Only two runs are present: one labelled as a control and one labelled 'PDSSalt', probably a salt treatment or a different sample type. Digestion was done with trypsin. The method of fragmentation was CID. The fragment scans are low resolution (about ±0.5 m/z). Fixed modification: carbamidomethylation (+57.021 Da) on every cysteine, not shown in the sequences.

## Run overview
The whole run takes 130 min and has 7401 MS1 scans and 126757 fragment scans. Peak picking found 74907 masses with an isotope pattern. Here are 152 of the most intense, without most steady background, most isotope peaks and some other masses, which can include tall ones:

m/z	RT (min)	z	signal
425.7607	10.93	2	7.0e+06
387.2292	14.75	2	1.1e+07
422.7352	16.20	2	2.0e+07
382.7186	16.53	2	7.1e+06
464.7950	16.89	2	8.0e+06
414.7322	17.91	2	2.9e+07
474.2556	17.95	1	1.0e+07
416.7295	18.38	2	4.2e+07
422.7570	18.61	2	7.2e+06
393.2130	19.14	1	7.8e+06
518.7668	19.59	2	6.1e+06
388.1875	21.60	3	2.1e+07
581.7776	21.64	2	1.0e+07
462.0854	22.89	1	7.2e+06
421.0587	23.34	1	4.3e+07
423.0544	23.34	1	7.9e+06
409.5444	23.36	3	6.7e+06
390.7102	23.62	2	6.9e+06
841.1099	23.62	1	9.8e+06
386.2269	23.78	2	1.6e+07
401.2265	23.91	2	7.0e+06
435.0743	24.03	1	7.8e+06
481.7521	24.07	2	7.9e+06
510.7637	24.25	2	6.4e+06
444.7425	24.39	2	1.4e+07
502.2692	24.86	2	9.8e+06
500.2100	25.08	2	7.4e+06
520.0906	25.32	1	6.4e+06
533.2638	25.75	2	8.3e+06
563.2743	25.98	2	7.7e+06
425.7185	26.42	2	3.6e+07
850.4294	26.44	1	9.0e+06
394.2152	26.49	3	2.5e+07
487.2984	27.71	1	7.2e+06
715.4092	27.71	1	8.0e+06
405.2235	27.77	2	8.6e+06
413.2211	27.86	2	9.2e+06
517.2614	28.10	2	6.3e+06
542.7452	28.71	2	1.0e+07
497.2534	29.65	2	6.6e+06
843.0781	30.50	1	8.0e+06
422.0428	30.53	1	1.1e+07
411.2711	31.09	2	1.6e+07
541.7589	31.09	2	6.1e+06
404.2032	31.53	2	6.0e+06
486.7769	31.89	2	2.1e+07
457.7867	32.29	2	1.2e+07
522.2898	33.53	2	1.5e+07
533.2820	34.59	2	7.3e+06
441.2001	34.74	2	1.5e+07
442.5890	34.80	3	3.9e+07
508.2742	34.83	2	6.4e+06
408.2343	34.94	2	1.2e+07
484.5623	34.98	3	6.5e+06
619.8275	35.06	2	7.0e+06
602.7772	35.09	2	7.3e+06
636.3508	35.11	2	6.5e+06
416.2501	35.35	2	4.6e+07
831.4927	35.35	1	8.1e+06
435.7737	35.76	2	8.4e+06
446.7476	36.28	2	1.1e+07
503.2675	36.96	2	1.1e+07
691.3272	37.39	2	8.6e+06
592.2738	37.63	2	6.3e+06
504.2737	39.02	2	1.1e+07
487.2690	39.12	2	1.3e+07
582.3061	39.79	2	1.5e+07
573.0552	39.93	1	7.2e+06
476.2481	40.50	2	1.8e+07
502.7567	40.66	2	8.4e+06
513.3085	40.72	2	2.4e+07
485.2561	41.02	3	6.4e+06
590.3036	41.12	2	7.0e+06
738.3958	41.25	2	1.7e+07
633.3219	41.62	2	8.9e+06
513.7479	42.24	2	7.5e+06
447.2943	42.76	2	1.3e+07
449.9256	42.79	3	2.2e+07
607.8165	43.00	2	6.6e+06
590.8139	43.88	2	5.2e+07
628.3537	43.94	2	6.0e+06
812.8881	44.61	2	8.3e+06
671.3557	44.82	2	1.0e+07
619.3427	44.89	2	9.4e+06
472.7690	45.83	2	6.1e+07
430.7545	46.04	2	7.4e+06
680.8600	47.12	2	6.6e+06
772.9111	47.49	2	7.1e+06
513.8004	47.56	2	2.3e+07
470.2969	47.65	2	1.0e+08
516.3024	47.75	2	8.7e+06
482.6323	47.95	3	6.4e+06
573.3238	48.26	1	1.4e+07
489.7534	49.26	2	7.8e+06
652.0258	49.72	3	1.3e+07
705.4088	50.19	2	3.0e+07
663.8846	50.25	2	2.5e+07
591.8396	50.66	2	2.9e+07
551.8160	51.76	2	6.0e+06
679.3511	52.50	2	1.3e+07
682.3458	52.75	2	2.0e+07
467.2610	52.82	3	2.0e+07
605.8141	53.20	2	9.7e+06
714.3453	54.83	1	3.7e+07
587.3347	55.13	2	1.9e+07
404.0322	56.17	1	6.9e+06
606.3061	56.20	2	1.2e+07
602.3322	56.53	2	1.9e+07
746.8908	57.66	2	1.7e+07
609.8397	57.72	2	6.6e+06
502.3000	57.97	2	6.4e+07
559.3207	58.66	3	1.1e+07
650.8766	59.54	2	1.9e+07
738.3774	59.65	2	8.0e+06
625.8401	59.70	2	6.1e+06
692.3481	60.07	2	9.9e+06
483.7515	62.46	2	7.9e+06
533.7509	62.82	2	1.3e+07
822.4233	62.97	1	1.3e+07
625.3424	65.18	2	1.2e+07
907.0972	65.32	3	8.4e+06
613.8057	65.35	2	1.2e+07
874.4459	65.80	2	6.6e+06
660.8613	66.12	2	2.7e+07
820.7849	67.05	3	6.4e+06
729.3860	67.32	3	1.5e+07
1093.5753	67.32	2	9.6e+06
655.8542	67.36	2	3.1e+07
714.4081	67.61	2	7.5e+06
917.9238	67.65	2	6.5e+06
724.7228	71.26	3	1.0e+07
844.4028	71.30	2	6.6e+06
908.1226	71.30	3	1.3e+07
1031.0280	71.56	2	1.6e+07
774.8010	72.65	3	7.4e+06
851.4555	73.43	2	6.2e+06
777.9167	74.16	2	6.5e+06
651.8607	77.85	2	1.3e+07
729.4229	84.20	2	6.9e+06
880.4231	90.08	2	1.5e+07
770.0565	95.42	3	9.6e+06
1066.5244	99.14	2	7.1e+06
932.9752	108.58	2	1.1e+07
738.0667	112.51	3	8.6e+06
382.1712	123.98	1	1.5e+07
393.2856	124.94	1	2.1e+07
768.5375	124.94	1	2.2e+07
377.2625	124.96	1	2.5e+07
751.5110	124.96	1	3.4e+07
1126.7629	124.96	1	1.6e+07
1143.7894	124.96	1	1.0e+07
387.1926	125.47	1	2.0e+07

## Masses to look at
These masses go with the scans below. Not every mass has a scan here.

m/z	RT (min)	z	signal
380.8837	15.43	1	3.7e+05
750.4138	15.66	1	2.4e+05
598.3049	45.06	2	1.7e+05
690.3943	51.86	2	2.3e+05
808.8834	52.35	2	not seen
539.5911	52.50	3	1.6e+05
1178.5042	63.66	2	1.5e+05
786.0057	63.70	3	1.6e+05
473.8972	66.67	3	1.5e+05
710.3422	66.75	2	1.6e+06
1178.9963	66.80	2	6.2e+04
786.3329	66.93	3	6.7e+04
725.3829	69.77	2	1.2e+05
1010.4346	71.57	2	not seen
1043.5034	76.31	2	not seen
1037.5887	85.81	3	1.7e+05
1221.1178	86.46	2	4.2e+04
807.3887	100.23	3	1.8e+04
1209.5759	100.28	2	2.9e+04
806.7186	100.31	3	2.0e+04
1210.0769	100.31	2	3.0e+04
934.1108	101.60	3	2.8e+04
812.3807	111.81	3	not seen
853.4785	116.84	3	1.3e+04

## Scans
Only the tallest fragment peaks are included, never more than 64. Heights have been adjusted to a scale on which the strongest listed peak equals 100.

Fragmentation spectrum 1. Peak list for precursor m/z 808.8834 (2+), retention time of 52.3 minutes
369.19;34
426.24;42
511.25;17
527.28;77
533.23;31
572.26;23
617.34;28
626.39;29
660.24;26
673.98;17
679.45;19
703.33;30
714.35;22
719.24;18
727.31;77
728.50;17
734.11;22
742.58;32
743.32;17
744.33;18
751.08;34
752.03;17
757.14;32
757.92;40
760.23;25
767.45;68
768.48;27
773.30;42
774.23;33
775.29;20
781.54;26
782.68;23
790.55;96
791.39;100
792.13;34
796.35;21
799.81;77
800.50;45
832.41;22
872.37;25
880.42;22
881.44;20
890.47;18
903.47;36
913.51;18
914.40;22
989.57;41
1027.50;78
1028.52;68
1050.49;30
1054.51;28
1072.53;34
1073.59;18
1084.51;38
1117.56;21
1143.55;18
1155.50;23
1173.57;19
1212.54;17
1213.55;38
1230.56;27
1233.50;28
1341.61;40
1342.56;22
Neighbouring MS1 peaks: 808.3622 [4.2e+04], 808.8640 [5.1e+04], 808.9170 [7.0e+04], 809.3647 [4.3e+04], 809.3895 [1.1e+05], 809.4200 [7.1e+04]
Peptide call: FQQYFAEAVEEQK (confidence 0.99)
Matched peaks:
precursor-H2O++: 799.81
y11+: 1341.61
y10+: 1213.55
b9+: 1084.51
y8+: 903.47
y4+: 533.23
y6+: 703.33
y9+: 1050.49
y7+: 832.41
b7+: 914.40
b5+: 714.35

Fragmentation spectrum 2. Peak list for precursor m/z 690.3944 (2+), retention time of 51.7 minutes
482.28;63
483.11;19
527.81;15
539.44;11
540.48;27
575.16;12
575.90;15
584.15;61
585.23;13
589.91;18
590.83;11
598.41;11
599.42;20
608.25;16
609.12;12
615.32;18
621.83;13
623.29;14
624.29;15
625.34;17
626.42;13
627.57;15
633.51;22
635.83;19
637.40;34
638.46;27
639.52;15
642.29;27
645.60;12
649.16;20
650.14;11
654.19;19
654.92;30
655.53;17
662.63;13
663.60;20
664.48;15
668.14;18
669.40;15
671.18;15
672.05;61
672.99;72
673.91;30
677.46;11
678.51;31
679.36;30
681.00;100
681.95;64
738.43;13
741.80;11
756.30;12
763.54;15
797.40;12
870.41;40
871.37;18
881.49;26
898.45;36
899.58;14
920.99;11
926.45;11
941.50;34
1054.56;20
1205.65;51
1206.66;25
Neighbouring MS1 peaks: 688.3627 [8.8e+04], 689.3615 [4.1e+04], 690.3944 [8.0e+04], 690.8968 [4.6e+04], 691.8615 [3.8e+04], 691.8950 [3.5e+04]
Peptide call: LVILANNCPPLR (confidence 0.99)
Matched peaks:
y4+: 482.28
y10++: 584.15
b11+: 1205.65
y7+: 870.41
b8+: 898.45
y8+: 941.50
y5+: 642.29
b11+ isotope: 1206.66
y9+: 1054.56
y4+ isotope: 483.11
y7+ isotope: 871.37
y5-NH3+: 625.34
y9++: 527.81
b6+ or y5-H2O+: 624.29
b8+ isotope: 899.58
b7+: 738.43
y6+: 756.30

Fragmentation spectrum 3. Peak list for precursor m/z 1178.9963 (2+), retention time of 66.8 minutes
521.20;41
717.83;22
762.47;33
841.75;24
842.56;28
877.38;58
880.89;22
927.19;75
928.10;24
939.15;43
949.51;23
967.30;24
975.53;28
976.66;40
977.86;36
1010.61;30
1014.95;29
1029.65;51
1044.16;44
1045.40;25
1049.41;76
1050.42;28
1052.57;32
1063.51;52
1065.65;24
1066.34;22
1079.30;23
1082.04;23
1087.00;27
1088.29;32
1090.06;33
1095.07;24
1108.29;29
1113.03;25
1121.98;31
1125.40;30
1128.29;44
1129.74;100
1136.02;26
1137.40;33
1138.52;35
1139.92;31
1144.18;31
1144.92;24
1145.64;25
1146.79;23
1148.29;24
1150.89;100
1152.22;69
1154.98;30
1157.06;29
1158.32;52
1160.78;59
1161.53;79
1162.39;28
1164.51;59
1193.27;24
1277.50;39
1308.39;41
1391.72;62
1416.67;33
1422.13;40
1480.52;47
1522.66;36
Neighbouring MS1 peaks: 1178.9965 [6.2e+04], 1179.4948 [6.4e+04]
Peptide call: EGICGSCAMNIDGDN(+0.98)GLACLTK (confidence 0.85); alternatively something unlisted (confidence 0.15)
Matched peaks:
y10+: 1049.41
y13+: 1391.72
y11+: 1164.51
y8+: 877.38
y19++: 1029.65
b14+: 1480.52
y4+: 521.20
b12+: 1308.39
y12+: 1277.50
y14+: 1522.66
y7+: 762.47
y10+ isotope: 1050.42
b11+: 1193.27
y18++: 949.51

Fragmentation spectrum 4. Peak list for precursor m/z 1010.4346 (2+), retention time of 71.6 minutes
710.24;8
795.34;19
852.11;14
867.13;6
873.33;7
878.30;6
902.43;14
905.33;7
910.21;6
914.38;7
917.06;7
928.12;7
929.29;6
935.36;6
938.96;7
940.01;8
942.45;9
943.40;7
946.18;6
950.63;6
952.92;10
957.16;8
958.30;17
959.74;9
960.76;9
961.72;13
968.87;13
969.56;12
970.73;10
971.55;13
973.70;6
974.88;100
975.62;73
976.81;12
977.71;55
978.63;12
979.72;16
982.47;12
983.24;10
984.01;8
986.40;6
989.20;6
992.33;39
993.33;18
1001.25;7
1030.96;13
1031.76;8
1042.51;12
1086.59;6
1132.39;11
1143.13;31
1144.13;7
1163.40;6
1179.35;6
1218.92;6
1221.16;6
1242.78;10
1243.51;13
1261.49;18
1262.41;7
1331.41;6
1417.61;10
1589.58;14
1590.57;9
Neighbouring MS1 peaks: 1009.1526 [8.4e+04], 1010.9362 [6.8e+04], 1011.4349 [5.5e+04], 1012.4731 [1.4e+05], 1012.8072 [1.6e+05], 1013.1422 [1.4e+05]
Peptide call: DTTLN(+0.98)GGVEQMYTEM(+15.99)ASR (confidence 0.65); alternatively DTTLN(+0.98)GGVEQM(+15.99)YTEMASR (confidence 0.20); alternatively something unlisted (confidence 0.15)
The fragments leave the site open.
Matched peaks, assuming the first:
y14++: 795.34
y10+: 1261.49
y15++: 852.11
y14+: 1589.58
y16++: 902.43
y10-H2O+: 1243.51
y9+: 1132.39
y12+: 1417.61
y17++: 952.92
y14+ isotope: 1590.57
y6+: 710.24
y7+: 873.33
y10+ isotope: 1262.41
y8-H2O+: 986.40

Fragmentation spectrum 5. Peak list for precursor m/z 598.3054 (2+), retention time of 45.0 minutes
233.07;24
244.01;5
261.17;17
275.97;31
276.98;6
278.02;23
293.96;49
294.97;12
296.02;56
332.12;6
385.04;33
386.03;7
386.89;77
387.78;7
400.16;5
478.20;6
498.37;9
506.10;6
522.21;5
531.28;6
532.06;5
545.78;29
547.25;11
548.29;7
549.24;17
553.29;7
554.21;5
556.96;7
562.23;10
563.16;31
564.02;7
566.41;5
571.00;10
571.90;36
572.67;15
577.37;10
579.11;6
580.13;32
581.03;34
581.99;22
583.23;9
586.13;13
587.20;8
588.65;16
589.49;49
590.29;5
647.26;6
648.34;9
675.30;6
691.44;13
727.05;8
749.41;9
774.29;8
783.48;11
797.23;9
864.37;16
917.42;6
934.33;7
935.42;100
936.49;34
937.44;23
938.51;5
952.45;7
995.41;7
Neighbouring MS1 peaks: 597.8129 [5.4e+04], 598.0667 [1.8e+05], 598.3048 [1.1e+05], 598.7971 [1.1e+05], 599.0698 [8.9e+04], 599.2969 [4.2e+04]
Peptide call: FIADTVSSMPK (confidence 0.99)
Matched peaks:
y9+: 935.42
precursor-H2O++: 589.49
y9+ isotope: 936.49
a2+: 233.07
y5+: 549.24
b2+: 261.17
y8+: 864.37
y6+: 648.34
y7+: 749.41
b9+: 952.45
b9-H2O+: 934.33
y5-H2O+: 531.28
b3+: 332.12
b6+: 647.26
y9-H2O+: 917.42

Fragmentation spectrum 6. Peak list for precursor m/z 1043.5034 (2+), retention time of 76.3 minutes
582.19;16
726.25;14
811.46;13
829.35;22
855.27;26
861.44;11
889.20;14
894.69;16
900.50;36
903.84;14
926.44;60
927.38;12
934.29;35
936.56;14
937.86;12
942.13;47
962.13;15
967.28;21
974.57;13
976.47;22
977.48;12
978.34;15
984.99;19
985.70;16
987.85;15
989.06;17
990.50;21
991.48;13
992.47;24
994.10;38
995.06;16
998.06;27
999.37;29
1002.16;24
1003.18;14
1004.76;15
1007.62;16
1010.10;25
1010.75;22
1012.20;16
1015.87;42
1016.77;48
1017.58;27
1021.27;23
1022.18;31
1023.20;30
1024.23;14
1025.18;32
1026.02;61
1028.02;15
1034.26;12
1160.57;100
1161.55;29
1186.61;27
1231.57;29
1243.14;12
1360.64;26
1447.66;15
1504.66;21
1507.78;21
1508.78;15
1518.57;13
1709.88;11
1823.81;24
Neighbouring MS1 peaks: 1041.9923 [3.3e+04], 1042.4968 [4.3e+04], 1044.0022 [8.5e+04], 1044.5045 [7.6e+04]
Peptide call: KLTDEEIAFIAESAANYSN (confidence 0.99)
Matched peaks:
b10+: 1160.57
y9+: 926.44
b8+: 900.50
b11+: 1231.57
b10+ isotope: 1161.55
y11+: 1186.61
y8+: 855.27
b12+: 1360.64
b7+: 829.35
b13+: 1447.66
y7+: 726.25
b7-H2O+: 811.46
y9+ isotope: 927.38

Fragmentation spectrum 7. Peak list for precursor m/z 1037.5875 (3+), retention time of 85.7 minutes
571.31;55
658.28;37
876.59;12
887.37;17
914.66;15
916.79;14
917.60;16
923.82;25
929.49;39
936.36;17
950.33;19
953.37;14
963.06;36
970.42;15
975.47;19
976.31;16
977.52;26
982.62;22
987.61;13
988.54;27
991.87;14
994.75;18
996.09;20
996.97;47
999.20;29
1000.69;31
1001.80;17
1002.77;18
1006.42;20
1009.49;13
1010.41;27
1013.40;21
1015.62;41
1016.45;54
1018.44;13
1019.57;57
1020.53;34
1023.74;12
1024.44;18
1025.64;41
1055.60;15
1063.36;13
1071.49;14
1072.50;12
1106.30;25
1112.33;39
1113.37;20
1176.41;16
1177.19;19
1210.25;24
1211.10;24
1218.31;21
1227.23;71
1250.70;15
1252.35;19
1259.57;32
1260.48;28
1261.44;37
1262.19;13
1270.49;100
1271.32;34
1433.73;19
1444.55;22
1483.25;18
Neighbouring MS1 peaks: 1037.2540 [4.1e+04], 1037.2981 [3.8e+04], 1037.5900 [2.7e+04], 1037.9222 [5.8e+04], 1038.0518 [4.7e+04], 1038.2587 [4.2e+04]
Peptide call: QAIVDKNPVVASAALVSGIYLLQTSPEVVK as its M+1 isotope (confidence 0.90)
Matched peaks:
b25++: 1270.49
y5+: 571.31
b22++: 1112.33
y6+: 658.28
y9+: 1000.69
b20++: 999.20
y9-H2O+: 982.62
y29+++: 994.75
y9+ isotope: 1001.80
y8+: 887.37
b19++: 917.60
b23++: 1176.41
b21++: 1055.60
y20++: 1023.74

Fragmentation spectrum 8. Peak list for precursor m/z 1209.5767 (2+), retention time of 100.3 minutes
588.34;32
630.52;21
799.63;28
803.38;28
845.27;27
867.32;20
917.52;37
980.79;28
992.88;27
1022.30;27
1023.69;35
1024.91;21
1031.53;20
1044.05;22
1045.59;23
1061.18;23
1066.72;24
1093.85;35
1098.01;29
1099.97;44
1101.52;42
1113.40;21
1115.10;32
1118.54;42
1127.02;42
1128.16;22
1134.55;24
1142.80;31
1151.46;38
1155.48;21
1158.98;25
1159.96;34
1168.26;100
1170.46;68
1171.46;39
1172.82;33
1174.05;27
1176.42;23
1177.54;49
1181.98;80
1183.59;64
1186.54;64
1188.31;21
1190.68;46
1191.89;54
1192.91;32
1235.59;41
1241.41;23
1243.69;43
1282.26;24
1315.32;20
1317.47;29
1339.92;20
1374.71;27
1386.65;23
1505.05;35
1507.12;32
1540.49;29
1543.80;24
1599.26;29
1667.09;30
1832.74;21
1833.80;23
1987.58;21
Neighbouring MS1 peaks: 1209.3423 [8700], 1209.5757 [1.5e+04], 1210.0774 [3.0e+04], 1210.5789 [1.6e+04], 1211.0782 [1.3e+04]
Peptide call: NGDGEITLDEMAAALDTLGLGADR (confidence 0.90)
Matched peaks:
y13+: 1243.69
y11+: 1101.52
y9+: 917.52
y12+: 1172.82
y6+: 588.34
b13+: 1317.47
y14+: 1374.71
y21++: 1066.72

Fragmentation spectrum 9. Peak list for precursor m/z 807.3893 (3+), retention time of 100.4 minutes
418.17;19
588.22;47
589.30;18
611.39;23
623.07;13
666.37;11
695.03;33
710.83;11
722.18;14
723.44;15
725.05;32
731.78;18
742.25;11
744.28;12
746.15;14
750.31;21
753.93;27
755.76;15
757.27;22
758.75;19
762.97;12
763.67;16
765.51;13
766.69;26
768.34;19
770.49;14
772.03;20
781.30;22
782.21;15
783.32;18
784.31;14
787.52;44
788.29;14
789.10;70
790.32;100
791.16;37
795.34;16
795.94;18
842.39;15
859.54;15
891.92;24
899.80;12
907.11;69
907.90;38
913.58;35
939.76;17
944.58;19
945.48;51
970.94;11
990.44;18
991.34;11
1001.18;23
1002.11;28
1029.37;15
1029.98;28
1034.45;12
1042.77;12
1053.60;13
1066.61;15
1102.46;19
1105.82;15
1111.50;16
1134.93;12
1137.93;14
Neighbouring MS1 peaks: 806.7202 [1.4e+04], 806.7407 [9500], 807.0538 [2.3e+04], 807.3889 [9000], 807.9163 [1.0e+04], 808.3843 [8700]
Peptide call: NGDGEITLDEMAAALDTLGLGADR as its M+2 isotope (confidence 0.60); alternatively something unlisted (confidence 0.40)
Matched peaks:
b18-H2O++: 907.11
y6+: 588.22
b14++: 695.03
b20++: 1001.18
y4+: 418.17
b19++: 944.58
b8-NH3+: 783.32
y6+ isotope: 589.30
y21++: 1066.61
b17++: 859.54

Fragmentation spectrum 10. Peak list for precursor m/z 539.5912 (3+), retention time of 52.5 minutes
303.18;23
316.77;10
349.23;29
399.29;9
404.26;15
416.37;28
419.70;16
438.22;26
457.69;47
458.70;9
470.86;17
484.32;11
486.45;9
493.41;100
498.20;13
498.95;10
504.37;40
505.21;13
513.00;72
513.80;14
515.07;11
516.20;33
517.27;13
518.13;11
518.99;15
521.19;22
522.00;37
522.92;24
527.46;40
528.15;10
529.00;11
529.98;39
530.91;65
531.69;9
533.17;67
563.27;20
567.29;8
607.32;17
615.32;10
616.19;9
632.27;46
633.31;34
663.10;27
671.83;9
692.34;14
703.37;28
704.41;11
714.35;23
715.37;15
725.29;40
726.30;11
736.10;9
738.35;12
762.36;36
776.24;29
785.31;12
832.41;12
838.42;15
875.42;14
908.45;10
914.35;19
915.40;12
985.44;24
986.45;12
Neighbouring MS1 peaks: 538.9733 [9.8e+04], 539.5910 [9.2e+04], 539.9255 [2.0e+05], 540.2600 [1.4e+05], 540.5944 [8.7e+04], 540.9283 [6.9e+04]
Same neutral mass as scan 1, at another charge and at about the same time. Shared peaks include that scan's b5+, b7+, y4+, y6+ and y7+.
Peptide call: FQQYFAEAVEEQK (confidence 0.99)
Matched peaks:
b8++: 493.41
y4+: 533.17
b7++: 457.69
y5+: 632.27
y4-NH3+: 516.20
y6+: 703.37
b8+: 985.44
b5+: 714.35
b7+: 914.35
y10++ or b10++: 607.32
y3+: 404.26
y4-NH3+ isotope: 517.27
b8+ isotope: 986.45
b6+: 785.31
y7+: 832.41
b7+ isotope: 915.40
y6+ isotope: 704.41
y5++: 316.77
y5-NH3+: 615.32
b12++: 736.10
b4+: 567.29

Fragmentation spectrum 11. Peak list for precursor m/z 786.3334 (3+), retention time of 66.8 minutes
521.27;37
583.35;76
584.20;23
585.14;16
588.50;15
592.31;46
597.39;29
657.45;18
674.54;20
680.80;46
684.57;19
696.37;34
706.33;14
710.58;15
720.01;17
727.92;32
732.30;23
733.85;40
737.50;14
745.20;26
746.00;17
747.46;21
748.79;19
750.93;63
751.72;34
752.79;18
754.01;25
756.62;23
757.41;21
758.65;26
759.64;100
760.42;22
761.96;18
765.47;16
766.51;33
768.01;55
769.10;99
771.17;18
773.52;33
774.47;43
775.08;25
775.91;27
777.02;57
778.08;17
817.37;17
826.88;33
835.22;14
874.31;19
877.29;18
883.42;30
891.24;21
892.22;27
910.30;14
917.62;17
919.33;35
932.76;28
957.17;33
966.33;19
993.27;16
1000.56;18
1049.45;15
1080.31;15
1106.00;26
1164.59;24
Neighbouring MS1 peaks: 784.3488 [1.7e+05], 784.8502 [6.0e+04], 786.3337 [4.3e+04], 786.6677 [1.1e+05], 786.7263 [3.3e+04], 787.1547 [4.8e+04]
Same neutral mass as scan 3, in a different charge state and at about the same time. The peaks in common include scan 3's y4+, y10+ and y11+.
Peptide call: EGICGSCAMNIDGDN(+0.98)GLACLTK (confidence 0.80); alternatively something unlisted (confidence 0.20)
Matched peaks:
y5+: 592.31
y4+: 521.27
b18++: 919.33
y13++: 696.37
b16++: 826.88
b17++: 883.42
b11++: 597.39
y11+: 1164.59
b9+: 966.33
y8+ or y16++: 877.29
y14++: 761.96
b10+: 1080.31
y10+: 1049.45
b8+: 835.22

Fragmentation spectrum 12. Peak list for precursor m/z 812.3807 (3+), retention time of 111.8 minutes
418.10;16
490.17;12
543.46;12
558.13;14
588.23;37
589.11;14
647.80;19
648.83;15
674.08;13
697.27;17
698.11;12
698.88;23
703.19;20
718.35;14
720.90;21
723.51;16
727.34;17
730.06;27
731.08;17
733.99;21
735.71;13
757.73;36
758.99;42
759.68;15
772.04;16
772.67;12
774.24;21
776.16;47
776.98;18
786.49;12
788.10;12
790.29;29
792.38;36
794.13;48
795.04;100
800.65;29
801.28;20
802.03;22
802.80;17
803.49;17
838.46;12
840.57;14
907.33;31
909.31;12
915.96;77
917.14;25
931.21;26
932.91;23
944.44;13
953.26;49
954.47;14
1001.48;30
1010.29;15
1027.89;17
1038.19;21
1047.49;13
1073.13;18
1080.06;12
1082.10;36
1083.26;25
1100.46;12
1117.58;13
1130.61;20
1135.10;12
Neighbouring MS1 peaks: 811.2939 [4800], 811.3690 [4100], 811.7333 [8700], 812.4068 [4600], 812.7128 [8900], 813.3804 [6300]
Peptide call: N(+0.98)GDGEITLDEM(+15.99)AAALDTLGLGADR (confidence 0.30); alternatively something unlisted (confidence 0.70)
Matched peaks:
b9+: 915.96
b19++: 953.26
y6+: 588.23
y8+: 802.03
b14++: 703.19
b22++: 1073.13
y4+: 418.10
b15++: 759.68
y6+ isotope: 589.11

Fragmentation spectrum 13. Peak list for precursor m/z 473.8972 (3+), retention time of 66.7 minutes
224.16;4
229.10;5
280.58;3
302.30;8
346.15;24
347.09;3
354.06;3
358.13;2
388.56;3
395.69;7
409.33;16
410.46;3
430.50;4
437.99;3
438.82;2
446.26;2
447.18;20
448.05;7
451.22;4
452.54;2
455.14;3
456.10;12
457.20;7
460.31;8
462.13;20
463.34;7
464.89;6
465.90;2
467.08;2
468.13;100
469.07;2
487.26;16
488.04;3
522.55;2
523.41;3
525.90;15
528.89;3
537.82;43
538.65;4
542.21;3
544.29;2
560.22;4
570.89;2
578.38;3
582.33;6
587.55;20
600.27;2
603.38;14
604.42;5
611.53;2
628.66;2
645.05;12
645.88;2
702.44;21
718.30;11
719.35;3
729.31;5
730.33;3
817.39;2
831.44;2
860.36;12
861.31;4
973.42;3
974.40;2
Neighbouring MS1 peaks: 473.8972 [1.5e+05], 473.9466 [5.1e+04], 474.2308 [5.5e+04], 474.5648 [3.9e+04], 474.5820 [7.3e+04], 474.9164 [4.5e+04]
Peptide call: IDELEEMLTGNR (confidence 0.99)
Matched peaks:
precursor-H2O+++: 468.13
b9++: 537.82
y3+: 346.15
y4+: 447.18
y10-H2O++: 587.55
b8++: 487.26
b7+: 860.36
y11-H2O++: 645.05
y4+ isotope: 448.05
b5-H2O+: 582.33
b6+: 729.31
b2+: 229.10
y5+: 560.22
b7+ isotope: 861.31
b8+: 973.42
b6+ isotope: 730.33
b8+ isotope: 974.40
b3+: 358.13
b5+: 600.27

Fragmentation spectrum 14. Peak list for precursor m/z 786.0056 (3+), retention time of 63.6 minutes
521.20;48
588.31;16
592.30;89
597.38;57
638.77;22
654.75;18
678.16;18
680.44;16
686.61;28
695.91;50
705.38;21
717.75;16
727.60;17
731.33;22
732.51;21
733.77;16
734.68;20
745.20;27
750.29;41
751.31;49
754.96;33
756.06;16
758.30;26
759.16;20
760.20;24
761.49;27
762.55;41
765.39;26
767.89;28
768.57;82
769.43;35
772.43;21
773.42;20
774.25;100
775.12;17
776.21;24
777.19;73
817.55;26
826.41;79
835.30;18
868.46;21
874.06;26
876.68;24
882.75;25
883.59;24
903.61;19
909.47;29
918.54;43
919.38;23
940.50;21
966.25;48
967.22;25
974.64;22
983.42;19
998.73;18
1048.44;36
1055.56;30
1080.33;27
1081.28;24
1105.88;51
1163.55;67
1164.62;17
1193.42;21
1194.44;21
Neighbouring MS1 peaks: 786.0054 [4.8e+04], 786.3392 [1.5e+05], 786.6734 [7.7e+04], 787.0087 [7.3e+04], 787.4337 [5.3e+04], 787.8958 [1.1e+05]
Against scan 3, the neutral mass is about 0.98 Da lighter. Recurring here: that scan's b11+, y4+ and y7+.
Peptide call: EGICGSCAMNIDGDNGLACLTK (confidence 0.90)
Matched peaks:
y5+: 592.30
b16++: 826.41
y11+: 1163.55
b11++: 597.38
b21++: 1105.88
y13++: 695.91
y4+: 521.20
b9+: 966.25
b18++: 918.54
y7+: 762.55
y10+: 1048.44
b18-H2O++: 909.47
b10+: 1080.33
y14++: 761.49
b17++: 882.75
b9+ isotope: 967.22
y12++: 638.77
b11+: 1193.42
y6+: 705.38
b12++: 654.75
b8+: 835.30
y11+ isotope: 1164.62
b11-H2O++: 588.31

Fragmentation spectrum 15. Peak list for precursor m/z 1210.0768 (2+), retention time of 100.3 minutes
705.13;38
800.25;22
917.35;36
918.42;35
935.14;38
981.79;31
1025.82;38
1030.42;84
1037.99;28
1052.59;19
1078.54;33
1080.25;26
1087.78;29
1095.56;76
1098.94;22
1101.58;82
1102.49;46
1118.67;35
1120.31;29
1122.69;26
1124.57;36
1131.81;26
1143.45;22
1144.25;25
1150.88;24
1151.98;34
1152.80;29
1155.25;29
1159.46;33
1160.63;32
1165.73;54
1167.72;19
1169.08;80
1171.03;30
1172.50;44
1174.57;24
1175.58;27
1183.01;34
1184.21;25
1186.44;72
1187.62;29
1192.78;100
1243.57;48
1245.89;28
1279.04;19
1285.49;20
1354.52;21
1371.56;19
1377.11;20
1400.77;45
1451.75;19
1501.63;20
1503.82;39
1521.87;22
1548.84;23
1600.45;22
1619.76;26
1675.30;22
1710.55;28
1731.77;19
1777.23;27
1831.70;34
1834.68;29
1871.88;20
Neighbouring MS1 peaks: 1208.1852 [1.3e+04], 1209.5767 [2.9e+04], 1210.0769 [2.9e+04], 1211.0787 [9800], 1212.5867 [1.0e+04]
Peptide call: NGDGEITLDEMAAALDTLGLGADR as its M+1 isotope (confidence 0.90)
Matched peaks:
y10+: 1030.42
y11+: 1101.58
y13+: 1243.57
y11+ isotope: 1102.49
y12+: 1172.50
y15+: 1503.82
y9+: 917.35
y20++: 1037.99
y23-H2O++: 1143.45
b8+: 800.25
b15+: 1501.63
b14-NH3+: 1371.56
y17+: 1731.77

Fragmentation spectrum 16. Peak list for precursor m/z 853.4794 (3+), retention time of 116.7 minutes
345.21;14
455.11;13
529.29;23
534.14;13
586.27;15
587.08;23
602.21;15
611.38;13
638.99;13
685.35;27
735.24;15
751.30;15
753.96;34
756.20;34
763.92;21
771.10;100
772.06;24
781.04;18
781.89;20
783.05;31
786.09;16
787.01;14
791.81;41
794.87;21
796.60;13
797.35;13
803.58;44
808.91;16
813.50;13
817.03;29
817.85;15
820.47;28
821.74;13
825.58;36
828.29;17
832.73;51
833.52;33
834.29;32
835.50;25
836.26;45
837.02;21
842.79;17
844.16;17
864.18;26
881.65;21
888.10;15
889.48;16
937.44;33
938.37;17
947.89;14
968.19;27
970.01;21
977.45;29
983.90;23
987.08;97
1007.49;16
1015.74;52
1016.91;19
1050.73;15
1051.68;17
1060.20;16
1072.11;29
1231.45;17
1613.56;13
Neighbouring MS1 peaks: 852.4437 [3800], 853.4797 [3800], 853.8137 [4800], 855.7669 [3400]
Peptide call: LLLDPANYAAIETDLIFVGLAGLR (confidence 0.90)
Matched peaks:
b18++: 987.08
b19++: 1015.74
y8+: 832.73
b17++: 937.44
b20++: 1072.11
y7+: 685.35
b16++: 864.18
y5+: 529.29
y15++: 794.87
y6+: 586.27
b14++: 751.30
y3+: 345.21
b4+: 455.11

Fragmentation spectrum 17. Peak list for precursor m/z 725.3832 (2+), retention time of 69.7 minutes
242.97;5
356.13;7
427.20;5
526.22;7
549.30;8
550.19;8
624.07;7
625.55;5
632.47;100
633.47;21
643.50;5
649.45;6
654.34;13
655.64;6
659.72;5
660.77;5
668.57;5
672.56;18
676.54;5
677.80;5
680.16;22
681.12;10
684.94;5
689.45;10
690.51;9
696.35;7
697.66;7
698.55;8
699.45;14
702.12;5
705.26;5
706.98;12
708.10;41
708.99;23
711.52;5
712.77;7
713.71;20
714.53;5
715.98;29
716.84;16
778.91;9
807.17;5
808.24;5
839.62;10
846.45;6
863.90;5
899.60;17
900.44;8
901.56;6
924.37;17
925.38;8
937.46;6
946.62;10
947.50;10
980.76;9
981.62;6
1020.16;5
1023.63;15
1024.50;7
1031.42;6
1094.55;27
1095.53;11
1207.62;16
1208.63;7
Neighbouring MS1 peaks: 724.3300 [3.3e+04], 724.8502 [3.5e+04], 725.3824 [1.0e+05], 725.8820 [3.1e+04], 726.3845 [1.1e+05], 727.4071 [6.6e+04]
Peptide call: NQIAVDIFSLSDK (confidence 0.99)
Matched peaks:
y10+: 1094.55
y8+: 924.37
y11+: 1207.62
y9+: 1023.63
y10+ isotope: 1095.53
y5+: 549.30
y8+ isotope: 925.38
y9+ isotope: 1024.50
b3+: 356.13
y11+ isotope: 1208.63
y6+: 696.35
b5+: 526.22
b2+: 242.97
b4+: 427.20
y12++: 668.57

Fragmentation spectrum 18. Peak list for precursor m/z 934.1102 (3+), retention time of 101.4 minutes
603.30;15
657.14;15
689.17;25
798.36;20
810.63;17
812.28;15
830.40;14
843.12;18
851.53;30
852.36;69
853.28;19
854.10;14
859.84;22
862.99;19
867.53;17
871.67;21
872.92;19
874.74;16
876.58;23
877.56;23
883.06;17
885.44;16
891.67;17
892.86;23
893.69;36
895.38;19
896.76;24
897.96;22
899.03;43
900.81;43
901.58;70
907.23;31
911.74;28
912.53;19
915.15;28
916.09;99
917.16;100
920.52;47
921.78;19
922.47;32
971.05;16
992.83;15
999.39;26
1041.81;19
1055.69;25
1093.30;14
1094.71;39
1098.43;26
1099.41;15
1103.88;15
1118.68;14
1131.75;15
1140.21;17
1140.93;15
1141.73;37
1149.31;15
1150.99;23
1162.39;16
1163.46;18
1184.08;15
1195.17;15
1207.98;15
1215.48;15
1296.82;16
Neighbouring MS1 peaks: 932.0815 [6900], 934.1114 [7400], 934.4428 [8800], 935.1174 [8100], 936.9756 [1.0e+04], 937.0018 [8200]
Peptide call: SLDALNSFISEMSNQYFYSVDIQK as its M+1 isotope (confidence 0.85); alternatively something unlisted (confidence 0.15)
Matched peaks:
y7+: 852.36
b16++: 900.81
y8+: 999.39
y6+: 689.17
y14++: 876.58
y7+ isotope: 853.28
y9+: 1162.39
b8-H2O+: 830.40

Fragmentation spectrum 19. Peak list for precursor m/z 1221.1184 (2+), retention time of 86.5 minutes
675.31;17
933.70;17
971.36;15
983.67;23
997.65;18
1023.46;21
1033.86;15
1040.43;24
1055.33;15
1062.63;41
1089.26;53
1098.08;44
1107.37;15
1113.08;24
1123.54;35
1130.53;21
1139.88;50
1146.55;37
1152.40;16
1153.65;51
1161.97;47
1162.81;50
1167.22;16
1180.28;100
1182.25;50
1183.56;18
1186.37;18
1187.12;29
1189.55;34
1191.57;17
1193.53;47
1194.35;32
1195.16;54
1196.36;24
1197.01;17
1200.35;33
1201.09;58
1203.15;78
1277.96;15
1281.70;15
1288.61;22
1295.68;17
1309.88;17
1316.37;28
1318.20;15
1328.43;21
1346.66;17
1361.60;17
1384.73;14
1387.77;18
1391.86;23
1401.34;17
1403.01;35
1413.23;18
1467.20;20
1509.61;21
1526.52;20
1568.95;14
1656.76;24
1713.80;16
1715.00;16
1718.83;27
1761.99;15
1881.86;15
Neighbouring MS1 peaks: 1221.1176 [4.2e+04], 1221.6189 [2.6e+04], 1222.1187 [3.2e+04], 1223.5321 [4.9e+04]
Peptide call: LANDGSGIGAALLAAAHSQYLEAEV (confidence 0.90)
Matched peaks:
b13+: 1153.65
b24++: 1162.81
b23++: 1098.08
b22++: 1062.63
y10+: 1146.55
b19+: 1718.83
b12+: 1040.43
y16+: 1656.76
y12+: 1288.61
b12-NH3+: 1023.46
b15+: 1295.68
y17+: 1713.80
b20+: 1881.86
y13-NH3+: 1384.73

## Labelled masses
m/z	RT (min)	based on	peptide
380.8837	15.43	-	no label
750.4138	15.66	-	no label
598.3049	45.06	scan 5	FIADTVSSMPK
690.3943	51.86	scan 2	LVILANNCPPLR
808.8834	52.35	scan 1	FQQYFAEAVEEQK
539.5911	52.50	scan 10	FQQYFAEAVEEQK
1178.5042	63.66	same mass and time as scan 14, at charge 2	EGICGSCAMNIDGDNGLACLTK
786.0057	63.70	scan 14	EGICGSCAMNIDGDNGLACLTK
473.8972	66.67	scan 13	IDELEEMLTGNR
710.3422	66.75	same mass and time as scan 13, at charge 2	IDELEEMLTGNR
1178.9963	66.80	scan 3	EGICGSCAMNIDGDN(+0.98)GLACLTK
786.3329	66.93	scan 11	EGICGSCAMNIDGDN(+0.98)GLACLTK (uncertain)
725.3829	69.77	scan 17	NQIAVDIFSLSDK
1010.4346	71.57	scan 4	DTTLN(+0.98)GGVEQMYTEM(+15.99)ASR (site uncertain)
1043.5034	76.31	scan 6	KLTDEEIAFIAESAANYSN
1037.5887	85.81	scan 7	QAIVDKNPVVASAALVSGIYLLQTSPEVVK as its M+1 isotope
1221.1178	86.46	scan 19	LANDGSGIGAALLAAAHSQYLEAEV
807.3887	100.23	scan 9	NGDGEITLDEMAAALDTLGLGADR as its M+2 isotope (uncertain)
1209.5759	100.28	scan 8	NGDGEITLDEMAAALDTLGLGADR
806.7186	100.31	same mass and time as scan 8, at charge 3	NGDGEITLDEMAAALDTLGLGADR
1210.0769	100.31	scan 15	NGDGEITLDEMAAALDTLGLGADR as its M+1 isotope
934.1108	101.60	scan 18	SLDALNSFISEMSNQYFYSVDIQK as its M+1 isotope
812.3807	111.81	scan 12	N(+0.98)GDGEITLDEM(+15.99)AAALDTLGLGADR (only a guess)
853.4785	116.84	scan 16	LLLDPANYAAIETDLIFVGLAGLR